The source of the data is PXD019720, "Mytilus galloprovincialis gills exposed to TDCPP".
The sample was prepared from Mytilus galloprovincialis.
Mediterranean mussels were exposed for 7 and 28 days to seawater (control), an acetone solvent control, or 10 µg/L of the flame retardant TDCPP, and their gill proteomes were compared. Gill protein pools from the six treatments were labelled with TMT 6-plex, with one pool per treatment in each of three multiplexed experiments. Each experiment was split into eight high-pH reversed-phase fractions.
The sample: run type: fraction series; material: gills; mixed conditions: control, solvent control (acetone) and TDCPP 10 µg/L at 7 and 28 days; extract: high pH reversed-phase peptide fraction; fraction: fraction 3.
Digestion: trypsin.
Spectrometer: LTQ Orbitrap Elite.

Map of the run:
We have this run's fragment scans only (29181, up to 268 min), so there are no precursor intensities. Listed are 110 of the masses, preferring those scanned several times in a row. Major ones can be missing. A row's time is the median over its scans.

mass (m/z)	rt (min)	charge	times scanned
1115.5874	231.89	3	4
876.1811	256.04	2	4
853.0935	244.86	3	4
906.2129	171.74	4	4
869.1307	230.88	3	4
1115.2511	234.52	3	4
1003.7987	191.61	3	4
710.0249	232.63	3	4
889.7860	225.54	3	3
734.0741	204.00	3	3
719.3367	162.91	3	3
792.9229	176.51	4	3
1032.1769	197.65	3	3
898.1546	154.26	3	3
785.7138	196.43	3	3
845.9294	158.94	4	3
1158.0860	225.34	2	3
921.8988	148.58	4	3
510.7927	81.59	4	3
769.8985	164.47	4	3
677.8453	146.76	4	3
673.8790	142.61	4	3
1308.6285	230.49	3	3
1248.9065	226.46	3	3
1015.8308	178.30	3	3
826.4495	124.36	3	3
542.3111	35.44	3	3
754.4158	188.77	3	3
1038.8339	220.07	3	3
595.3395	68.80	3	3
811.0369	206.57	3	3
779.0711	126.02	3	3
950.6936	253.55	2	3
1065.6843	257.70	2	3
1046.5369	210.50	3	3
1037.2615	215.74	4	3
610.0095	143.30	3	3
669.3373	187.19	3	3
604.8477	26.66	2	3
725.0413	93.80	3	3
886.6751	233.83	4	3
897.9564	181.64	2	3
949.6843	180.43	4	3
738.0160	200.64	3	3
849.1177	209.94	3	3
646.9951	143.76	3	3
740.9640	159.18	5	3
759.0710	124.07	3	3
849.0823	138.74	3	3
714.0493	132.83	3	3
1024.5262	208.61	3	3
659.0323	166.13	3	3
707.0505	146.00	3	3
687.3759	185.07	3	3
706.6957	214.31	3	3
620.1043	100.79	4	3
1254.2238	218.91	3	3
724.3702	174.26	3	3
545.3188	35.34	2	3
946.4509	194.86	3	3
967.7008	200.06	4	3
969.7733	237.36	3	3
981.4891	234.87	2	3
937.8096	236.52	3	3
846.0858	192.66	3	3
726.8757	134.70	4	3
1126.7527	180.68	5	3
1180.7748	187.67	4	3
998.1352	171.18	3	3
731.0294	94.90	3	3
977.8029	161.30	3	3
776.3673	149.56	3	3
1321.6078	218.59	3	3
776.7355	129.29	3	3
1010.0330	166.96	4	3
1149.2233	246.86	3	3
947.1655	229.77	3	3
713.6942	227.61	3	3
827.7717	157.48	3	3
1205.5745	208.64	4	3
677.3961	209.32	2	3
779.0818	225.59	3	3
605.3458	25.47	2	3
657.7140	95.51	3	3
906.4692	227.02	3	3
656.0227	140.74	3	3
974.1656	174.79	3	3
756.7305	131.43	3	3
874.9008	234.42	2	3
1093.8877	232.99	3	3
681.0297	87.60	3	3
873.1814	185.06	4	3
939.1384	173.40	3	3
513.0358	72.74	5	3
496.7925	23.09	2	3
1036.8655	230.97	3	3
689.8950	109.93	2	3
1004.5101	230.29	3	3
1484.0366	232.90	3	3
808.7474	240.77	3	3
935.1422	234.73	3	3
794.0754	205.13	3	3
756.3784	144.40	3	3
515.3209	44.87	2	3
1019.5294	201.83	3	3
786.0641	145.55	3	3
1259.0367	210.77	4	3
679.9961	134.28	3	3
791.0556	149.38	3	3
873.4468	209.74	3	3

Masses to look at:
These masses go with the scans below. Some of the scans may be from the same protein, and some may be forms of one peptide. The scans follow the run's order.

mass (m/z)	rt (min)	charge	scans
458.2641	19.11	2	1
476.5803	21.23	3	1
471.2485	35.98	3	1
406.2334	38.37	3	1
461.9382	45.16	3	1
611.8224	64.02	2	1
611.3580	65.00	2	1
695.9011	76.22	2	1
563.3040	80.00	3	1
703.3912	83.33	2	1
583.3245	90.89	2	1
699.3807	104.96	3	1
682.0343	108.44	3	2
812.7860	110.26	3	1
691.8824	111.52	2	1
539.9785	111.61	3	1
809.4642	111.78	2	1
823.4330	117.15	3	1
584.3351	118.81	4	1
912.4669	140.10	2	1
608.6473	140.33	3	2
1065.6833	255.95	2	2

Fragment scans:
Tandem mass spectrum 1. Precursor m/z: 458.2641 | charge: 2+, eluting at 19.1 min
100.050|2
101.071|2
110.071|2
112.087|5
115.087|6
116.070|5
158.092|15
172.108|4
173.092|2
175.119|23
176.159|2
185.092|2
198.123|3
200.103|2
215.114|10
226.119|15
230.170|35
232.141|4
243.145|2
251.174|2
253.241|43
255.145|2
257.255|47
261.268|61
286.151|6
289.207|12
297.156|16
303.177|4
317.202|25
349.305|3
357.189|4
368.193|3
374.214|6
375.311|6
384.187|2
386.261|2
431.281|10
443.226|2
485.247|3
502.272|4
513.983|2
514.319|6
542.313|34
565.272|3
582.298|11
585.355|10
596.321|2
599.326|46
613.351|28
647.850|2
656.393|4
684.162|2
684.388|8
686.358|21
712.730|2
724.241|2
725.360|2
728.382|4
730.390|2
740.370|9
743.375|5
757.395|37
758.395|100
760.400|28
Interpretation: [TMT6plex]-SPQAAGR
Confidence in the match: high, 99%
From: Obg-like ATPase 1 (MGAL_10B076908, A0A8B6FBK7)
Assignments: y6 599.326, tag ion 230.170, b3 542.313, b4 613.351, b1 317.202, y1 175.119, internal PQA 297.156, y1-NH3 158.092, a1 289.207, y6-NH3 582.298, a4 585.355, y2-NH3 215.114, b5 684.388, y4 374.214, y3-NH3 286.151, a3 514.319, Imm-R-NH3 112.087, y5 502.272, y4-NH3 357.189, y3 303.177, a5 656.393, y2 232.141, internal PQAA 368.193, y5-NH3 485.247, b4-NH3 596.321, Imm-Q 101.071, a2 386.261, internal AAG 200.103

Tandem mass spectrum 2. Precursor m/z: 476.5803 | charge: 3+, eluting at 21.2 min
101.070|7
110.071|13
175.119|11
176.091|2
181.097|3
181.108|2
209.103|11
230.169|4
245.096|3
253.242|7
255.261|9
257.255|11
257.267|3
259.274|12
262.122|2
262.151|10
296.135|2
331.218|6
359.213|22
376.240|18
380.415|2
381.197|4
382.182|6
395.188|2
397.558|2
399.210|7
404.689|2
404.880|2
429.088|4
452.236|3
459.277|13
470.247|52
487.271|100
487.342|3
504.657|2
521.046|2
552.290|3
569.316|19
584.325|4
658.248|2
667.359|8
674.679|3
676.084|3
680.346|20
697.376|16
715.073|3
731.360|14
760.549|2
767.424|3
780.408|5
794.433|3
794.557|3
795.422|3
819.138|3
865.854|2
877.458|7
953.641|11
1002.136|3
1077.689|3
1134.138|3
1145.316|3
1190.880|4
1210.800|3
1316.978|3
Interpretation: [TMT6plex]-EQPM[Oxidation]QVAHSR
Confidence in the match: high, 99%
From: Tektin (MGAL_10B026084, A0A8B6GHQ1)
Assignments: b2 487.271, y4 470.247, b1 359.213, y6-NH3 680.346, y5 569.316, y6 697.376, b4 731.360, Imm-H 110.071, a2 459.277, internal AH 209.103, y1 175.119, y2 262.151, b4-CH4SO 667.359, y3 399.210, y8-CH4SO 877.458, Imm-Q 101.070, y3-NH3 382.182, a1 331.218, y7-CH4SO 780.408, tag ion 230.169, b3 584.325, y3-H2O 381.197, b5-CH4SO 795.422, y5-NH3 552.290, y4-H2O 452.236, internal PM[Oxidation] 245.096, internal AH-CO 181.108, internal AHS 296.135

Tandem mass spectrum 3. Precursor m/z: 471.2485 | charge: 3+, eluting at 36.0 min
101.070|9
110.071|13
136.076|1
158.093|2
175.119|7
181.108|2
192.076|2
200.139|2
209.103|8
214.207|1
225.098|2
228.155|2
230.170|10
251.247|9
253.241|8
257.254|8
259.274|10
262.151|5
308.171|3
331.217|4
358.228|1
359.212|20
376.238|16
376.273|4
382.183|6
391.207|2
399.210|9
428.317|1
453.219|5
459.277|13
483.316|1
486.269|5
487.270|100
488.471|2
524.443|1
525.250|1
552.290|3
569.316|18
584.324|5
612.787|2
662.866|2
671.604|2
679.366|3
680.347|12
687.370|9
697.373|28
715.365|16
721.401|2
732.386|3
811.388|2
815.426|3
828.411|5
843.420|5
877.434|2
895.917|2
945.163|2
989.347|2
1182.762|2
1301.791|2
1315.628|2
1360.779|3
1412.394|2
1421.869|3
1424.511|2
Against scan 2, this peptide measures about 16.00 Da lighter. The peaks in common include scan 2's b1, b2, b3, y1, y2, y3, y5 and y6. Moved by the same mass: scan 2's b4 to 715.365.
Interpretation: [TMT6plex]-EQPMQVAHSR
Confidence in the match: high, 99%
From: Tektin (MGAL_10B026084, A0A8B6GHQ1)
Assignments: b2 487.270, y6 697.373, b1 359.212, y5 569.316, b4 715.365, a2 459.277, Imm-H 110.071, y6-NH3 680.347, tag ion 230.170, y3 399.210, a4 687.370, Imm-Q 101.070, internal AH 209.103, y1 175.119, y3-NH3 382.183, y2 262.151, y4-NH3 453.219, b3 584.324, b5 843.420, y7 828.411, a1 331.217, a5 815.426, y5-NH3 552.290, y6-H2O 679.366, internal VAH 308.171, internal AH-CO 181.108, y7-NH3 811.388, y1-NH3 158.093, internal HS 225.098

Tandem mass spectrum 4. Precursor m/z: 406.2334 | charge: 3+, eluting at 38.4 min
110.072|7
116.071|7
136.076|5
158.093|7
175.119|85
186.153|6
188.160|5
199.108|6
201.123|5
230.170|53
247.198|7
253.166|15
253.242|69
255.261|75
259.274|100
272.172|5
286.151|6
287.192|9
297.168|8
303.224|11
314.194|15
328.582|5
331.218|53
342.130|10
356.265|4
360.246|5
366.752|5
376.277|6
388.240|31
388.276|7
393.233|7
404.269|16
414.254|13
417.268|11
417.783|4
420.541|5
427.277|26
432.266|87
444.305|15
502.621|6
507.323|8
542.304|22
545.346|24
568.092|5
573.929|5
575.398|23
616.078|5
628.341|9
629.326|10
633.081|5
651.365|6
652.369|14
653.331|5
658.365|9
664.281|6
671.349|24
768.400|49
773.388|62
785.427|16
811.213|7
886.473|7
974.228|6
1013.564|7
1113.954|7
Interpretation: [TMT6plex]-TTPEDLRR
Confidence in the match: high, 99%
From: Splicing factor, arginine/serine-rich 2 (MGAL_10B028012, A0A8B6BML0)
Assignments: b2 432.266, y1 175.119, b5 773.388, tag ion 230.170, b1 331.218, y6-NH3 768.400, y3-NH3 427.277, y5-NH3 671.349, y4-NH3 542.304, y6 785.427, a2 404.269, y3 444.305, y2-NH3 314.194, b2-H2O 414.254, a1 303.224, internal PED 342.130, b4 658.365, b6 886.473, y1-NH3 158.093, internal TP 199.108

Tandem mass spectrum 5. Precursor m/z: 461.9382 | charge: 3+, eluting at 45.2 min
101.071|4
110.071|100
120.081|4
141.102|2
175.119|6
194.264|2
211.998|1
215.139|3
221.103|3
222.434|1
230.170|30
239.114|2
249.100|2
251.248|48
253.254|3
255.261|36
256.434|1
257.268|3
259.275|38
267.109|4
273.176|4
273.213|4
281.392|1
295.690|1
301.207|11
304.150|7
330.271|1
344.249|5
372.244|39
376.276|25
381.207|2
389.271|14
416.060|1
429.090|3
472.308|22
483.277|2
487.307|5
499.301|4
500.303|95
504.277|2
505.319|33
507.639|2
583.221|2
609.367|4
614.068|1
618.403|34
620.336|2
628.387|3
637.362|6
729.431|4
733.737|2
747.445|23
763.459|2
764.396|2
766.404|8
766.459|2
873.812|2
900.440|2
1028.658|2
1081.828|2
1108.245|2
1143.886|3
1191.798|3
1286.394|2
Interpretation: [TMT6plex]-AAQHELEK[TMT6plex]
Confidence in the match: high, 99%
From: Tektin (MGAL_10B026084, A0A8B6GHQ1)
Assignments: Imm-H 110.071, b3 500.303, b2 372.244, y3 618.403, y2 505.319, tag ion 230.170, y1 376.276, y4 747.445, a3 472.308, b1 301.207, b5 766.404, b4 637.362, y2-H2O 487.307, a2 344.249, y4-H2O 729.431, a1 273.213, internal HE 267.109, a4 609.367, Imm-Q 101.071, internal HE-CO 239.114, b3-NH3 483.277, internal HE-H2O 249.100, b4-NH3 620.336

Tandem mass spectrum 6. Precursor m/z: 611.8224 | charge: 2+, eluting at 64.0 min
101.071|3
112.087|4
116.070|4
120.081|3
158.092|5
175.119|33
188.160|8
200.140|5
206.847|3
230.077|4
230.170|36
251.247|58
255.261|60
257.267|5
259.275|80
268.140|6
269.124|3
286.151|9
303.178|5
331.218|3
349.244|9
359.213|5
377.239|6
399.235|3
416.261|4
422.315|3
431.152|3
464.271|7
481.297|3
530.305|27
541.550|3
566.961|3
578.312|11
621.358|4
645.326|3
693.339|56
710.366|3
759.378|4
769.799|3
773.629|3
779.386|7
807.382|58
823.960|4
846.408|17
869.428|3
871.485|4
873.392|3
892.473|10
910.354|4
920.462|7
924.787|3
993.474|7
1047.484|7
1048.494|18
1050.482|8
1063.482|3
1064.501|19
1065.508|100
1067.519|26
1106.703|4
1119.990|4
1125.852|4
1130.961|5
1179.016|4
Interpretation: [TMT6plex]-FSNDNIQR
Confidence in the match: high, 99%
From: Tektin (MGAL_10B026084, A0A8B6GHQ1)
Assignments: b5 807.382, b4 693.339, tag ion 230.170, y1 175.119, y4 530.305, y7 846.408, b3 578.312, a6 892.473, y2-NH3 286.151, a1 349.244, b2 464.271, b6 920.462, a5 779.386, b1 377.239, y1-NH3 158.092, y2 303.178, y6 759.378, Imm-R-NH3 112.087, y3 416.261, internal SNDN 431.152, Imm-Q 101.071, Imm-F 120.081, y3-NH3 399.235, y5 645.326

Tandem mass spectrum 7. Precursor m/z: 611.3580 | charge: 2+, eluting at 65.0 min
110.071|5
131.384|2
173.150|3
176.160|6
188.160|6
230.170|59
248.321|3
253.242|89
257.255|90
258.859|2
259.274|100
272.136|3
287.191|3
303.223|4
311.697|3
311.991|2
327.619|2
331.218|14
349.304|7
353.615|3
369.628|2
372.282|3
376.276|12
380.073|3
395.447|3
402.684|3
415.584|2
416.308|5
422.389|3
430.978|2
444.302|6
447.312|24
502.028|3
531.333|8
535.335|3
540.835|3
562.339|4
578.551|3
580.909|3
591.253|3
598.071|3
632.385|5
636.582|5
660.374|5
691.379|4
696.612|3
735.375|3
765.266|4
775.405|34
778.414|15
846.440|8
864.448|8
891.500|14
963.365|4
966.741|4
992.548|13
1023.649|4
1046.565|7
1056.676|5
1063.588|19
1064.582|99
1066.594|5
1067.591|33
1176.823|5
Interpretation: [TMT6plex]-TLSEDAK[TMT6plex]
Confidence in the match: fairly high, 95%
From: ATP-binding cassette, subfamily A (ABC1), member 1 (MGAL_10B083528, A0A8B6F162)
Assignments: tag ion 230.170, b5 775.405, y2 447.312, y5 778.414, b1 331.218, y6 891.500, y1 376.276, b3 531.333, b6 846.440, b2 444.302, a4 632.385, a2 416.308, b4 660.374, y3 562.339, y4 691.379, a1 303.223

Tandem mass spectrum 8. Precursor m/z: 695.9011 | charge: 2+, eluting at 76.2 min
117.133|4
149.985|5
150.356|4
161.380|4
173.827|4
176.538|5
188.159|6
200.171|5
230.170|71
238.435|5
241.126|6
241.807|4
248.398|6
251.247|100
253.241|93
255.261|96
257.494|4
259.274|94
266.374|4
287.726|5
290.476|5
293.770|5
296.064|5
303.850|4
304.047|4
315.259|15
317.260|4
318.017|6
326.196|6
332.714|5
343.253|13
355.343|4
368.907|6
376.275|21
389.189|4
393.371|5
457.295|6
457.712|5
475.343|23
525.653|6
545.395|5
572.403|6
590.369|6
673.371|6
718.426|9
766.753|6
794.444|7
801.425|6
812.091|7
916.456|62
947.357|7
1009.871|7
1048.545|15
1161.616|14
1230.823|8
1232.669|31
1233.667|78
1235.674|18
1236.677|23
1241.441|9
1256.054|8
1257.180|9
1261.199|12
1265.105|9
Interpretation: [TMT6plex]-LGGSEQDVK[TMT6plex]
Confidence in the match: high, 99%
From: ATP-binding cassette, subfamily A (ABC1), member 1 (MGAL_10B083528, A0A8B6F162)
Assignments: tag ion 230.170, b7 916.456, y2 475.343, y1 376.275, y8 1048.545, a1 315.259, b1 343.253, y4 718.426, y3 590.369, b5 673.371, b6 801.425, b3 457.295

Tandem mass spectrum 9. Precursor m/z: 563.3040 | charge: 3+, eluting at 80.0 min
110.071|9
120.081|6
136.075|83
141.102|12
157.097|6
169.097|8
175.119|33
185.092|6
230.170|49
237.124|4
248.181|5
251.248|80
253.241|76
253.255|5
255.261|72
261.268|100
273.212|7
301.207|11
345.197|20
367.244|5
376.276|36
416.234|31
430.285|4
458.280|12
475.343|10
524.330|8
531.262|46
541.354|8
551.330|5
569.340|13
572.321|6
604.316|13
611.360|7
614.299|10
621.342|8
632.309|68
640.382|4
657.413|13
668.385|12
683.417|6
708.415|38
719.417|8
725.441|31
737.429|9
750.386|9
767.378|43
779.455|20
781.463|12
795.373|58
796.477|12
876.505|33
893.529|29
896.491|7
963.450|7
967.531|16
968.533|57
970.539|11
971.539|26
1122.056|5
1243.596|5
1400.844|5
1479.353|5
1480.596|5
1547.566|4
Interpretation: [TMT6plex]-AN[Deamidated]DTYPAPSPLRR
Confidence in the match: high, 99%
From: Tektin (MGAL_10B026084, A0A8B6GHQ1)
Assignments: Imm-Y 136.075, b4 632.309, b5 795.373, tag ion 230.170, b3 531.262, a5 767.378, y6-NH3 708.415, y1 175.119, y8-NH3 876.505, y6 725.441, b2 416.234, y8 893.529, y7-NH3 779.455, a4 604.316, y7 796.477, b1 301.207, b4-H2O 614.299, y4 541.354, y4-NH3 524.330, a1 273.212, y5-NH3 611.360, internal PSPLR 551.330, internal PLR 367.244

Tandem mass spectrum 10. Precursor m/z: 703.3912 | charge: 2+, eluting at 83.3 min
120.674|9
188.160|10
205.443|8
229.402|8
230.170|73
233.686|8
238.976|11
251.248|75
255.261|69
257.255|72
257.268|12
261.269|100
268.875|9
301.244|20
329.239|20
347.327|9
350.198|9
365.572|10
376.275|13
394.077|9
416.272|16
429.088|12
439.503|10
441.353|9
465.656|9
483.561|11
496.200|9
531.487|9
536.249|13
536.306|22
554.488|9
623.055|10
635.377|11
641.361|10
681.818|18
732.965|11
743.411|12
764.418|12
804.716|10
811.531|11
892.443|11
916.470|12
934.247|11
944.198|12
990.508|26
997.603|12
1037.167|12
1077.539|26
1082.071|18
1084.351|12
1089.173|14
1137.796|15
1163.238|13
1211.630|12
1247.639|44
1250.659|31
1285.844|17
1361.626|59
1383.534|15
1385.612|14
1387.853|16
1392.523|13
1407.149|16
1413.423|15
Interpretation: [TMT6plex]-VSPEEVC[Carbamidomethyl]K[TMT6plex]
Confidence in the match: fairly high, 90%
From: Eukaryotic translation initiation factor 2 subunit 1 (MGAL_10B055447, A0A8B6DKW8)
Assignments: tag ion 230.170, y6 990.508, y7 1077.539, y2 536.306, b1 329.239, a1 301.244, b2 416.272, y1 376.275, y4 764.418, y3 635.377

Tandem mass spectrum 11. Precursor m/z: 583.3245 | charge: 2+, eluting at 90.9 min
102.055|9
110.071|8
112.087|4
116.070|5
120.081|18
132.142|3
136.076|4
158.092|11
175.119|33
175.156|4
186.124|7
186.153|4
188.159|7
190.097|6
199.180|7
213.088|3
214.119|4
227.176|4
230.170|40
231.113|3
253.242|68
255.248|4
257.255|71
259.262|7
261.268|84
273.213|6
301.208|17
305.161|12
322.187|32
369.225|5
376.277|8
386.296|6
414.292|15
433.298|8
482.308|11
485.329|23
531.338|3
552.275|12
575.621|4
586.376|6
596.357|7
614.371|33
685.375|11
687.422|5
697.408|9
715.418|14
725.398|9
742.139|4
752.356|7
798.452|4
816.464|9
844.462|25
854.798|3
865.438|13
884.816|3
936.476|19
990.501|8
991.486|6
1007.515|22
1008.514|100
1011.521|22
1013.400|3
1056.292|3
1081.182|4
Interpretation: [TMT6plex]-ALAETEFR
Confidence in the match: high, 99%
From: RNA-binding protein Luc7-like 2 (MGAL_10B029633, A0A8B6HBZ9)
Assignments: tag ion 230.170, b4 614.371, y1 175.119, y2 322.187, b6 844.462, b3 485.329, Imm-F 120.081, b1 301.208, b2 414.292, b5 715.418, y7 865.438, y4 552.275, y2-NH3 305.161, y1-NH3 158.092, a6 816.464, b5-H2O 697.408, Imm-E 102.055, b4-H2O 596.357, y6 752.356, a4 586.376, a1 273.213, a2 386.296, a5 687.422, Imm-R-NH3 112.087

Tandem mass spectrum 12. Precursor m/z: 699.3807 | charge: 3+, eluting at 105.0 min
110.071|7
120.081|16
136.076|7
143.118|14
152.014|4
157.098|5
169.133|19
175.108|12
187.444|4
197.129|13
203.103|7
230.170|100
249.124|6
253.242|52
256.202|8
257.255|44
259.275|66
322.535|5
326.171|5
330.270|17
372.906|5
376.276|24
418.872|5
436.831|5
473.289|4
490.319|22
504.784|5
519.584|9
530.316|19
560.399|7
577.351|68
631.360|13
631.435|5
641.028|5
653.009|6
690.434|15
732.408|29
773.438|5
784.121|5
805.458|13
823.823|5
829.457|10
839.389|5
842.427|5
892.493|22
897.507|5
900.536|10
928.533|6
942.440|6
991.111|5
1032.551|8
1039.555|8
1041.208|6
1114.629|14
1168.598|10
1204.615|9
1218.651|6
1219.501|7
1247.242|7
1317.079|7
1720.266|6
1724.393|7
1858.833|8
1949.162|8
Interpretation: TTGDK[TMT6plex]PVEFSDLSNK[TMT6plex]
Confidence in the match: high, 99%
From: Uncharacterized protein (MGAL_10B078685, A0A8B6CQW2)
Assignments: tag ion 230.170, y3 577.351, b5 732.408, y1 376.276, y2 490.319, y6 892.493, internal GDK[TMT6plex] 530.316, Imm-F 120.081, y4 690.434, internal TGDK[TMT6plex] 631.360, y5 805.458, a2 175.108, a7 900.536, y8 1168.598, b6 829.457, y7 1039.555, b2 203.103, b7 928.533, internal PVE 326.171, y2-NH3 473.289

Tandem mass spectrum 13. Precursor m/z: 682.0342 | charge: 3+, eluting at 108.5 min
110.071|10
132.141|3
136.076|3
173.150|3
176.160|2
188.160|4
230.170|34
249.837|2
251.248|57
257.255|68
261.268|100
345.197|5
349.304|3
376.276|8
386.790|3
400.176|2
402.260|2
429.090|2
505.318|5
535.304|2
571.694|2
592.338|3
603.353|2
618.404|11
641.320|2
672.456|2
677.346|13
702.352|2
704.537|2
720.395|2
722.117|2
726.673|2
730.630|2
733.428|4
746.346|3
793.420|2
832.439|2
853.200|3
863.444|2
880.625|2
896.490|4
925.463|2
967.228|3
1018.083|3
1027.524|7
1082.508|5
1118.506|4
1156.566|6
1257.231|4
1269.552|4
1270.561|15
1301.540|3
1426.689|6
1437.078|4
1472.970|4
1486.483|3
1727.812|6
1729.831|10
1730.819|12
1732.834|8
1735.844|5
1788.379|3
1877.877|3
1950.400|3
Interpretation: [TMT6plex]-DGK[TMT6plex]EEMYDLEK[TMT6plex]
Confidence in the match: fairly high, 90%
From: Glycine hydroxymethyltransferase (MGAL_10B065489, A0A8B6D9L9)
Assignments: tag ion 230.170, y3 618.404, y1 376.276, y6 1027.524, y7 1156.566, b8 1426.689, b1 345.197, y2 505.318, y5 896.490, y4 733.428, Imm-Y 136.076

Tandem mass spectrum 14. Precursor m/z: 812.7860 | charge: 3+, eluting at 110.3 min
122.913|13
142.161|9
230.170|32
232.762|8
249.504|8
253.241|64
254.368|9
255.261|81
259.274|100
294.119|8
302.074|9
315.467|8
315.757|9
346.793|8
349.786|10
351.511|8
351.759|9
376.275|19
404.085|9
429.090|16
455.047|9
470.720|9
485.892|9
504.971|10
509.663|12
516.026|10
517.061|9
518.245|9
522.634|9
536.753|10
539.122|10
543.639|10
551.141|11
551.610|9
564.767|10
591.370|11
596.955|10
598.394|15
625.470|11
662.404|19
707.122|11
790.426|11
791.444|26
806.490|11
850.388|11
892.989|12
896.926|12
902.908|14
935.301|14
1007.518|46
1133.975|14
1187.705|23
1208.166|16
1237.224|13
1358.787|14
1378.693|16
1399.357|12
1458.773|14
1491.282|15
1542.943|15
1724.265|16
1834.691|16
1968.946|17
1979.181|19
Interpretation: [TMT6plex]-LK[TMT6plex]ETQEELSEEANTK[TMT6plex]
Confidence in the match: high, 99%
From: RNA-binding protein Luc7-like 2 (MGAL_10B029633, A0A8B6HBZ9)
Assignments: y7 1007.518, tag ion 230.170, y5 791.444, b6 1187.705, y1 376.275, y4 662.404, y10 1378.693, y3 591.370

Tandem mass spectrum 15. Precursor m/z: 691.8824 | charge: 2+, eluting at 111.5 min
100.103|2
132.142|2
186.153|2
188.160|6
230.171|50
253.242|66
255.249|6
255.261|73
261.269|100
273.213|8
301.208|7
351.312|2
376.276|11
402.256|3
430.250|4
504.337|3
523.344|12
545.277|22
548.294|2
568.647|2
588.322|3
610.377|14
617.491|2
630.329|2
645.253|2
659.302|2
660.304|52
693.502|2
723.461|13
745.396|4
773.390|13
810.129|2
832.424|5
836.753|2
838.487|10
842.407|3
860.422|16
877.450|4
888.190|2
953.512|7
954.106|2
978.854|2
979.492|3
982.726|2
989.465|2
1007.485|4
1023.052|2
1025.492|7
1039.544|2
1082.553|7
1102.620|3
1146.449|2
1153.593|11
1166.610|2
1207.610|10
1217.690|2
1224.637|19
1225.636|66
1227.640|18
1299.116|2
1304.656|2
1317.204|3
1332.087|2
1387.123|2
Interpretation: [TMT6plex]-AEDDLSFK[TMT6plex]
Confidence in the match: high, 99%
From: Uncharacterized protein (MGAL_10B078685, A0A8B6CQW2)
Assignments: b4 660.304, tag ion 230.171, b3 545.277, b6 860.422, y3 610.377, b5 773.390, y4 723.461, y2 523.344, y1 376.276, y5 838.487, a1 273.213, b1 301.208, y6 953.512, y7 1082.553, a6 832.424, b7 1007.485, b2 430.250, a5 745.396, b6-H2O 842.407, a2 402.256, a7 979.492

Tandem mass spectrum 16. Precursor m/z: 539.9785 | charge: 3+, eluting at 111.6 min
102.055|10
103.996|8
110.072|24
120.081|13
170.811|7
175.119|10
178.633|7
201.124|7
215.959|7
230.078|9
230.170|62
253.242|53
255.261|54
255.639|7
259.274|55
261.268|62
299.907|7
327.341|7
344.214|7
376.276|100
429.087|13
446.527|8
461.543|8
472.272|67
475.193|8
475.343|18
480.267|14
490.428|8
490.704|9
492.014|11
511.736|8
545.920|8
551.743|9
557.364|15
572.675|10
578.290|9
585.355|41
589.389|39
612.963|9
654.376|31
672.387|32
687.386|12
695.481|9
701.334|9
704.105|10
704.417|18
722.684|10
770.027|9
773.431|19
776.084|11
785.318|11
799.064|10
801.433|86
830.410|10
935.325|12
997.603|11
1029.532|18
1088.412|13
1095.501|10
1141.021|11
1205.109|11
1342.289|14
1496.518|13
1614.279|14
Interpretation: [TMT6plex]-NQLSELDNVK[TMT6plex]
Confidence in the match: high, 99%
From: Tektin (MGAL_10B026084, A0A8B6GHQ1)
Assignments: y1 376.276, b5 801.433, b2 472.272, tag ion 230.170, b3 585.355, y3 589.389, b4 672.387, b4-H2O 654.376, a5 773.431, y2 475.343, y4 704.417, b7 1029.532, a3 557.364, y4-NH3 687.386, Imm-E 102.055, b1 344.214

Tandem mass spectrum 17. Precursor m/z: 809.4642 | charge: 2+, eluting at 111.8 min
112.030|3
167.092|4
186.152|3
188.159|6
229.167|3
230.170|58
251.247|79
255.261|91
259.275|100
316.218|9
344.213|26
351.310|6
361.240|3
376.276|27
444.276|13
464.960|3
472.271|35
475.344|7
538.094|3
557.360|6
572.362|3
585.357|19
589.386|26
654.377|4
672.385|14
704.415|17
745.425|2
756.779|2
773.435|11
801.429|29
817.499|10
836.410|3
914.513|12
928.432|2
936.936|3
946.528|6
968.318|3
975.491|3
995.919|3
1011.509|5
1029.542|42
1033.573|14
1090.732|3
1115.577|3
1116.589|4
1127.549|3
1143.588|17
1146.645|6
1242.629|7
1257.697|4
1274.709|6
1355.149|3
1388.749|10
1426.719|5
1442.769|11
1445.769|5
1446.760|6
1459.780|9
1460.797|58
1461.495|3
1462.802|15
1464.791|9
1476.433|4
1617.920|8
Same neutral mass as scan 16, at another charge and at about the same time. Recurring here: scan 16's b3, b4, b5, b7, y1, y2, y3 and y4.
Interpretation: [TMT6plex]-NQLSELDNVK[TMT6plex]
Confidence in the match: high, 99%
From: Tektin (MGAL_10B026084, A0A8B6GHQ1)
Assignments: tag ion 230.170, b7 1029.542, b2 472.271, b5 801.429, y1 376.276, y3 589.386, b1 344.213, b3 585.357, b8 1143.588, y4 704.415, y7 1033.573, b4 672.385, a2 444.276, b6 914.513, a5 773.435, y5 817.499, a1 316.218, prec 1617.920, y2 475.344, a3 557.360, y8 1146.645, y9 1274.709, y6 946.528, b4-H2O 654.377, y9-NH3 1257.697, y3-NH3 572.362

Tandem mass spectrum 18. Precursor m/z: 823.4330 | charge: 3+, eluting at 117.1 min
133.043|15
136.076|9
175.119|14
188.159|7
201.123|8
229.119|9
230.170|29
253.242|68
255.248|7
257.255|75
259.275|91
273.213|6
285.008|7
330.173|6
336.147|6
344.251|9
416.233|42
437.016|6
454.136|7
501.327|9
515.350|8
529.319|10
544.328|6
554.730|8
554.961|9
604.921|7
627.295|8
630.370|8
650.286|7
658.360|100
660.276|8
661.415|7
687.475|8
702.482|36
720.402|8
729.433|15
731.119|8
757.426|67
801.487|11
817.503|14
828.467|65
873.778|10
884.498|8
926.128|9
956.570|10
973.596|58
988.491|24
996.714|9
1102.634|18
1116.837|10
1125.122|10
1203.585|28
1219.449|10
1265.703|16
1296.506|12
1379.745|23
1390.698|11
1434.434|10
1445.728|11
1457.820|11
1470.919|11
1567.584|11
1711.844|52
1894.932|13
Interpretation: [TMT6plex]-ADIEVAC[Carbamidomethyl]TNYEGVDAVK[TMT6plex]R
Confidence in the match: high, 99%
From: Eukaryotic translation initiation factor 2 subunit 1 (MGAL_10B055447, A0A8B6DKW8)
Assignments: b4 658.360, b5 757.426, b6 828.467, y7 973.596, y13 1711.844, b2 416.233, y4 702.482, tag ion 230.170, b9 1203.585, b7 988.491, y10 1379.745, y8 1102.634, y9 1265.703, Imm-C(cam) 133.043, a5 729.433, y1 175.119, y5 817.503, y7-NH3 956.570, b3 529.319, Imm-Y 136.076, a3 501.327, internal DI 229.119, y2-NH3 515.350, internal DI-CO 201.123, a1 273.213

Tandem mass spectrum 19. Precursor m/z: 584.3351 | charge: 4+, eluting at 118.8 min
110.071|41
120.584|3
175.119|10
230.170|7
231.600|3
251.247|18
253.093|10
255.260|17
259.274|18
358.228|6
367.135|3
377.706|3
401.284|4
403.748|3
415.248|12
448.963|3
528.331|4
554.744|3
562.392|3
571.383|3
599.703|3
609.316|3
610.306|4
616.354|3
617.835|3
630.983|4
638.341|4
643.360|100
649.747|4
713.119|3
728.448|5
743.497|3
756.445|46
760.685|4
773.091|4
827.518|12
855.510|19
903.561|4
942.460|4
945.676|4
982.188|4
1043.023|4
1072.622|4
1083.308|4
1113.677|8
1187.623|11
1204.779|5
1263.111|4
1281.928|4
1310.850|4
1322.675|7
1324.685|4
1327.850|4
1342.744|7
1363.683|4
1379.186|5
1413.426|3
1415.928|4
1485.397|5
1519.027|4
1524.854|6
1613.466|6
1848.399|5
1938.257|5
Interpretation: [TMT6plex]-QGIDLVHDNPEK[TMT6plex]ELIR
Confidence in the match: high, 99%
From: Tektin (MGAL_10B026084, A0A8B6GHQ1)
Assignments: b4 643.360, b5 756.445, Imm-H 110.071, b6 855.510, b2 415.248, a6 827.518, y1 175.119, internal HD 253.093, y7 1113.677, tag ion 230.170, y9 1342.744, b1 358.228, a5 728.448, b3 528.331, y3 401.284, internal HDN 367.135

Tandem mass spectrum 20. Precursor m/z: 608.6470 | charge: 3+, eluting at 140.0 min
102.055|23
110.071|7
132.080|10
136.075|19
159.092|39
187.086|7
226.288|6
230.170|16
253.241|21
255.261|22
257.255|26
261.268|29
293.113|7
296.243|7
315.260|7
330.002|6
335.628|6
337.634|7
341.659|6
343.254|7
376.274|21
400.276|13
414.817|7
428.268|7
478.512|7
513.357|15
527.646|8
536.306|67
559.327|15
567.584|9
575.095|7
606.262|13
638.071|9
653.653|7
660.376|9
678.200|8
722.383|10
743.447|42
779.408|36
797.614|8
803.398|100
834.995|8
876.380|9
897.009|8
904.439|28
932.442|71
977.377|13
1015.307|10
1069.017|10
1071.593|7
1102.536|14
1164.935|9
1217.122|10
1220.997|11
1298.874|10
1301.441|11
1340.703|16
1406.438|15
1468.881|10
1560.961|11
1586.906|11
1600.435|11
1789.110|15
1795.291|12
Interpretation: [TMT6plex]-LSEEDELGWC[Carbamidomethyl]K[TMT6plex]
Confidence in the match: high, 99%
From: Protein kinase C and casein kinase substrate in neurons protein (MGAL_10B024475, A0A8B6CA66)
Assignments: b5 803.398, b6 932.442, y2 536.306, Imm-W 159.092, y4 779.408, a6 904.439, Imm-E 102.055, y1 376.274, tag ion 230.170, b3 559.327, b8 1102.536, y3 722.383, a1 315.260, b1 343.254

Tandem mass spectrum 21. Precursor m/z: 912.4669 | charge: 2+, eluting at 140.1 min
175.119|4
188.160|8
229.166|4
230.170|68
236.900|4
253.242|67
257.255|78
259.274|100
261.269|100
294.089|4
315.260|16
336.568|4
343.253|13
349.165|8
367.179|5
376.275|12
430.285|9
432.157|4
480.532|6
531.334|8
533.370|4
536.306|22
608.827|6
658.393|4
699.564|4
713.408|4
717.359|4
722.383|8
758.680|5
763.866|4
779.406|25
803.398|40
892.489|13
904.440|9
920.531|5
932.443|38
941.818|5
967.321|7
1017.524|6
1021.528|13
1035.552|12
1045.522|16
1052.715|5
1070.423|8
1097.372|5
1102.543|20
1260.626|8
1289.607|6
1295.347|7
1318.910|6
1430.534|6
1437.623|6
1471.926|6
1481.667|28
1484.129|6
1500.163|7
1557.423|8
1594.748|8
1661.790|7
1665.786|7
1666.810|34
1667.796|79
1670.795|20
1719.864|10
Same neutral mass as scan 20, in a different charge state and at about the same time. The peaks in common include that scan's b1, b5, b6, b8, y1, y2, y3 and y4.
Interpretation: [TMT6plex]-LSEEDELGWC[Carbamidomethyl]K[TMT6plex]
Confidence in the match: high, 99%
From: Protein kinase C and casein kinase substrate in neurons protein (MGAL_10B024475, A0A8B6CA66)
Assignments: tag ion 230.170, b5 803.398, b6 932.443, y10 1481.667, y4 779.406, y2 536.306, b8 1102.543, a1 315.260, b7 1045.522, b1 343.253, y5 892.489, y6 1021.528, y1 376.275, b2 430.285, a6 904.440, y3 722.383, a3 531.334, a7 1017.524

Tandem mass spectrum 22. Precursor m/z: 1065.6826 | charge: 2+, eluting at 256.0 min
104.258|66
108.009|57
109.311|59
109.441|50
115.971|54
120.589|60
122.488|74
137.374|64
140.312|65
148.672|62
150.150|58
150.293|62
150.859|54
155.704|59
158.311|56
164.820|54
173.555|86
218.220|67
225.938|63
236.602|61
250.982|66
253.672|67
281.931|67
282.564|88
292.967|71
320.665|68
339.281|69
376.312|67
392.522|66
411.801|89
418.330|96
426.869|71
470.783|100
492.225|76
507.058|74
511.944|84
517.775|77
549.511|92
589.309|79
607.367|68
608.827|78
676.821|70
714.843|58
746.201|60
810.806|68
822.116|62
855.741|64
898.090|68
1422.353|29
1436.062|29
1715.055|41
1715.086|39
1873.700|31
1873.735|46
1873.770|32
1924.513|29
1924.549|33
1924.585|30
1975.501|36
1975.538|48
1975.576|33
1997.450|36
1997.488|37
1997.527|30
Interpretation: no confident match

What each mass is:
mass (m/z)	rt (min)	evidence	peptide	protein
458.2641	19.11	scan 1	[TMT6plex]-SPQAAGR	Obg-like ATPase 1 (A0A8B6FBK7)
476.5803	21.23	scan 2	[TMT6plex]-EQPM[Oxidation]QVAHSR	Tektin (A0A8B6GHQ1)
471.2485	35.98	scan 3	[TMT6plex]-EQPMQVAHSR	Tektin (A0A8B6GHQ1)
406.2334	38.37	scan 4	[TMT6plex]-TTPEDLRR	Splicing factor, arginine/serine-rich 2 (A0A8B6BML0)
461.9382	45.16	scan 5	[TMT6plex]-AAQHELEK[TMT6plex]	Tektin (A0A8B6GHQ1)
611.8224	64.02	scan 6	[TMT6plex]-FSNDNIQR	Tektin (A0A8B6GHQ1)
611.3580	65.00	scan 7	[TMT6plex]-TLSEDAK[TMT6plex]	ATP-binding cassette, subfamily A (ABC1), member 1 (A0A8B6F162)
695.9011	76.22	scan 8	[TMT6plex]-LGGSEQDVK[TMT6plex]	ATP-binding cassette, subfamily A (ABC1), member 1 (A0A8B6F162)
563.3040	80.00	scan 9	[TMT6plex]-AN[Deamidated]DTYPAPSPLRR	Tektin (A0A8B6GHQ1)
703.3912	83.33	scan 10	[TMT6plex]-VSPEEVC[Carbamidomethyl]K[TMT6plex]	Eukaryotic translation initiation factor 2 subunit 1 (A0A8B6DKW8)
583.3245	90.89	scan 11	[TMT6plex]-ALAETEFR	RNA-binding protein Luc7-like 2 (A0A8B6HBZ9)
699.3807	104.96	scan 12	TTGDK[TMT6plex]PVEFSDLSNK[TMT6plex]	Uncharacterized protein (A0A8B6CQW2)
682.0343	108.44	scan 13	[TMT6plex]-DGK[TMT6plex]EEMYDLEK[TMT6plex]	Glycine hydroxymethyltransferase (A0A8B6D9L9)
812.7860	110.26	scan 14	[TMT6plex]-LK[TMT6plex]ETQEELSEEANTK[TMT6plex]	RNA-binding protein Luc7-like 2 (A0A8B6HBZ9)
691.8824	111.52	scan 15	[TMT6plex]-AEDDLSFK[TMT6plex]	Uncharacterized protein (A0A8B6CQW2)
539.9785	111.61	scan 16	[TMT6plex]-NQLSELDNVK[TMT6plex]	Tektin (A0A8B6GHQ1)
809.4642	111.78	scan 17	[TMT6plex]-NQLSELDNVK[TMT6plex]	Tektin (A0A8B6GHQ1)
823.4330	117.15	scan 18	[TMT6plex]-ADIEVAC[Carbamidomethyl]TNYEGVDAVK[TMT6plex]R	Eukaryotic translation initiation factor 2 subunit 1 (A0A8B6DKW8)
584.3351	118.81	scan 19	[TMT6plex]-QGIDLVHDNPEK[TMT6plex]ELIR	Tektin (A0A8B6GHQ1)
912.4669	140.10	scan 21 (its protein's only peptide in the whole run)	[TMT6plex]-LSEEDELGWC[Carbamidomethyl]K[TMT6plex]	Protein kinase C and casein kinase substrate in neurons protein (A0A8B6CA66) (rests on one peptide)
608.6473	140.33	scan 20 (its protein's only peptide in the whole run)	[TMT6plex]-LSEEDELGWC[Carbamidomethyl]K[TMT6plex]	Protein kinase C and casein kinase substrate in neurons protein (A0A8B6CA66) (rests on one peptide)
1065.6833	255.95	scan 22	not assigned	-

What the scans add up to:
- Scans 2, 3, 5, 6, 9, 16, 17 and 19: 6 peptides of Tektin (MGAL_10B026084, A0A8B6GHQ1). These scans cover residues 73-85, 121-130, 258-273, 301-308, 355-362 and 442-451 of its 541 residues.
- Scans 7 and 8: 2 peptides of ATP-binding cassette, subfamily A (ABC1), member 1 (MGAL_10B083528, A0A8B6F162). These scans cover residues 30-36 and 51-59 of its 3448 residues.
- Scans 10 and 18: 2 peptides of Eukaryotic translation initiation factor 2 subunit 1 (MGAL_10B055447, A0A8B6DKW8). These scans cover residues 89-96 and 210-227 of its 346 residues.
- Scans 11 and 14: 2 peptides of RNA-binding protein Luc7-like 2 (MGAL_10B029633, A0A8B6HBZ9). These scans cover residues 108-122 and 167-174 of its 392 residues.
- Scans 12 and 15: 2 peptides of Uncharacterized protein (MGAL_10B078685, A0A8B6CQW2). These scans cover residues 8-22 and 71-78 of its 161 residues.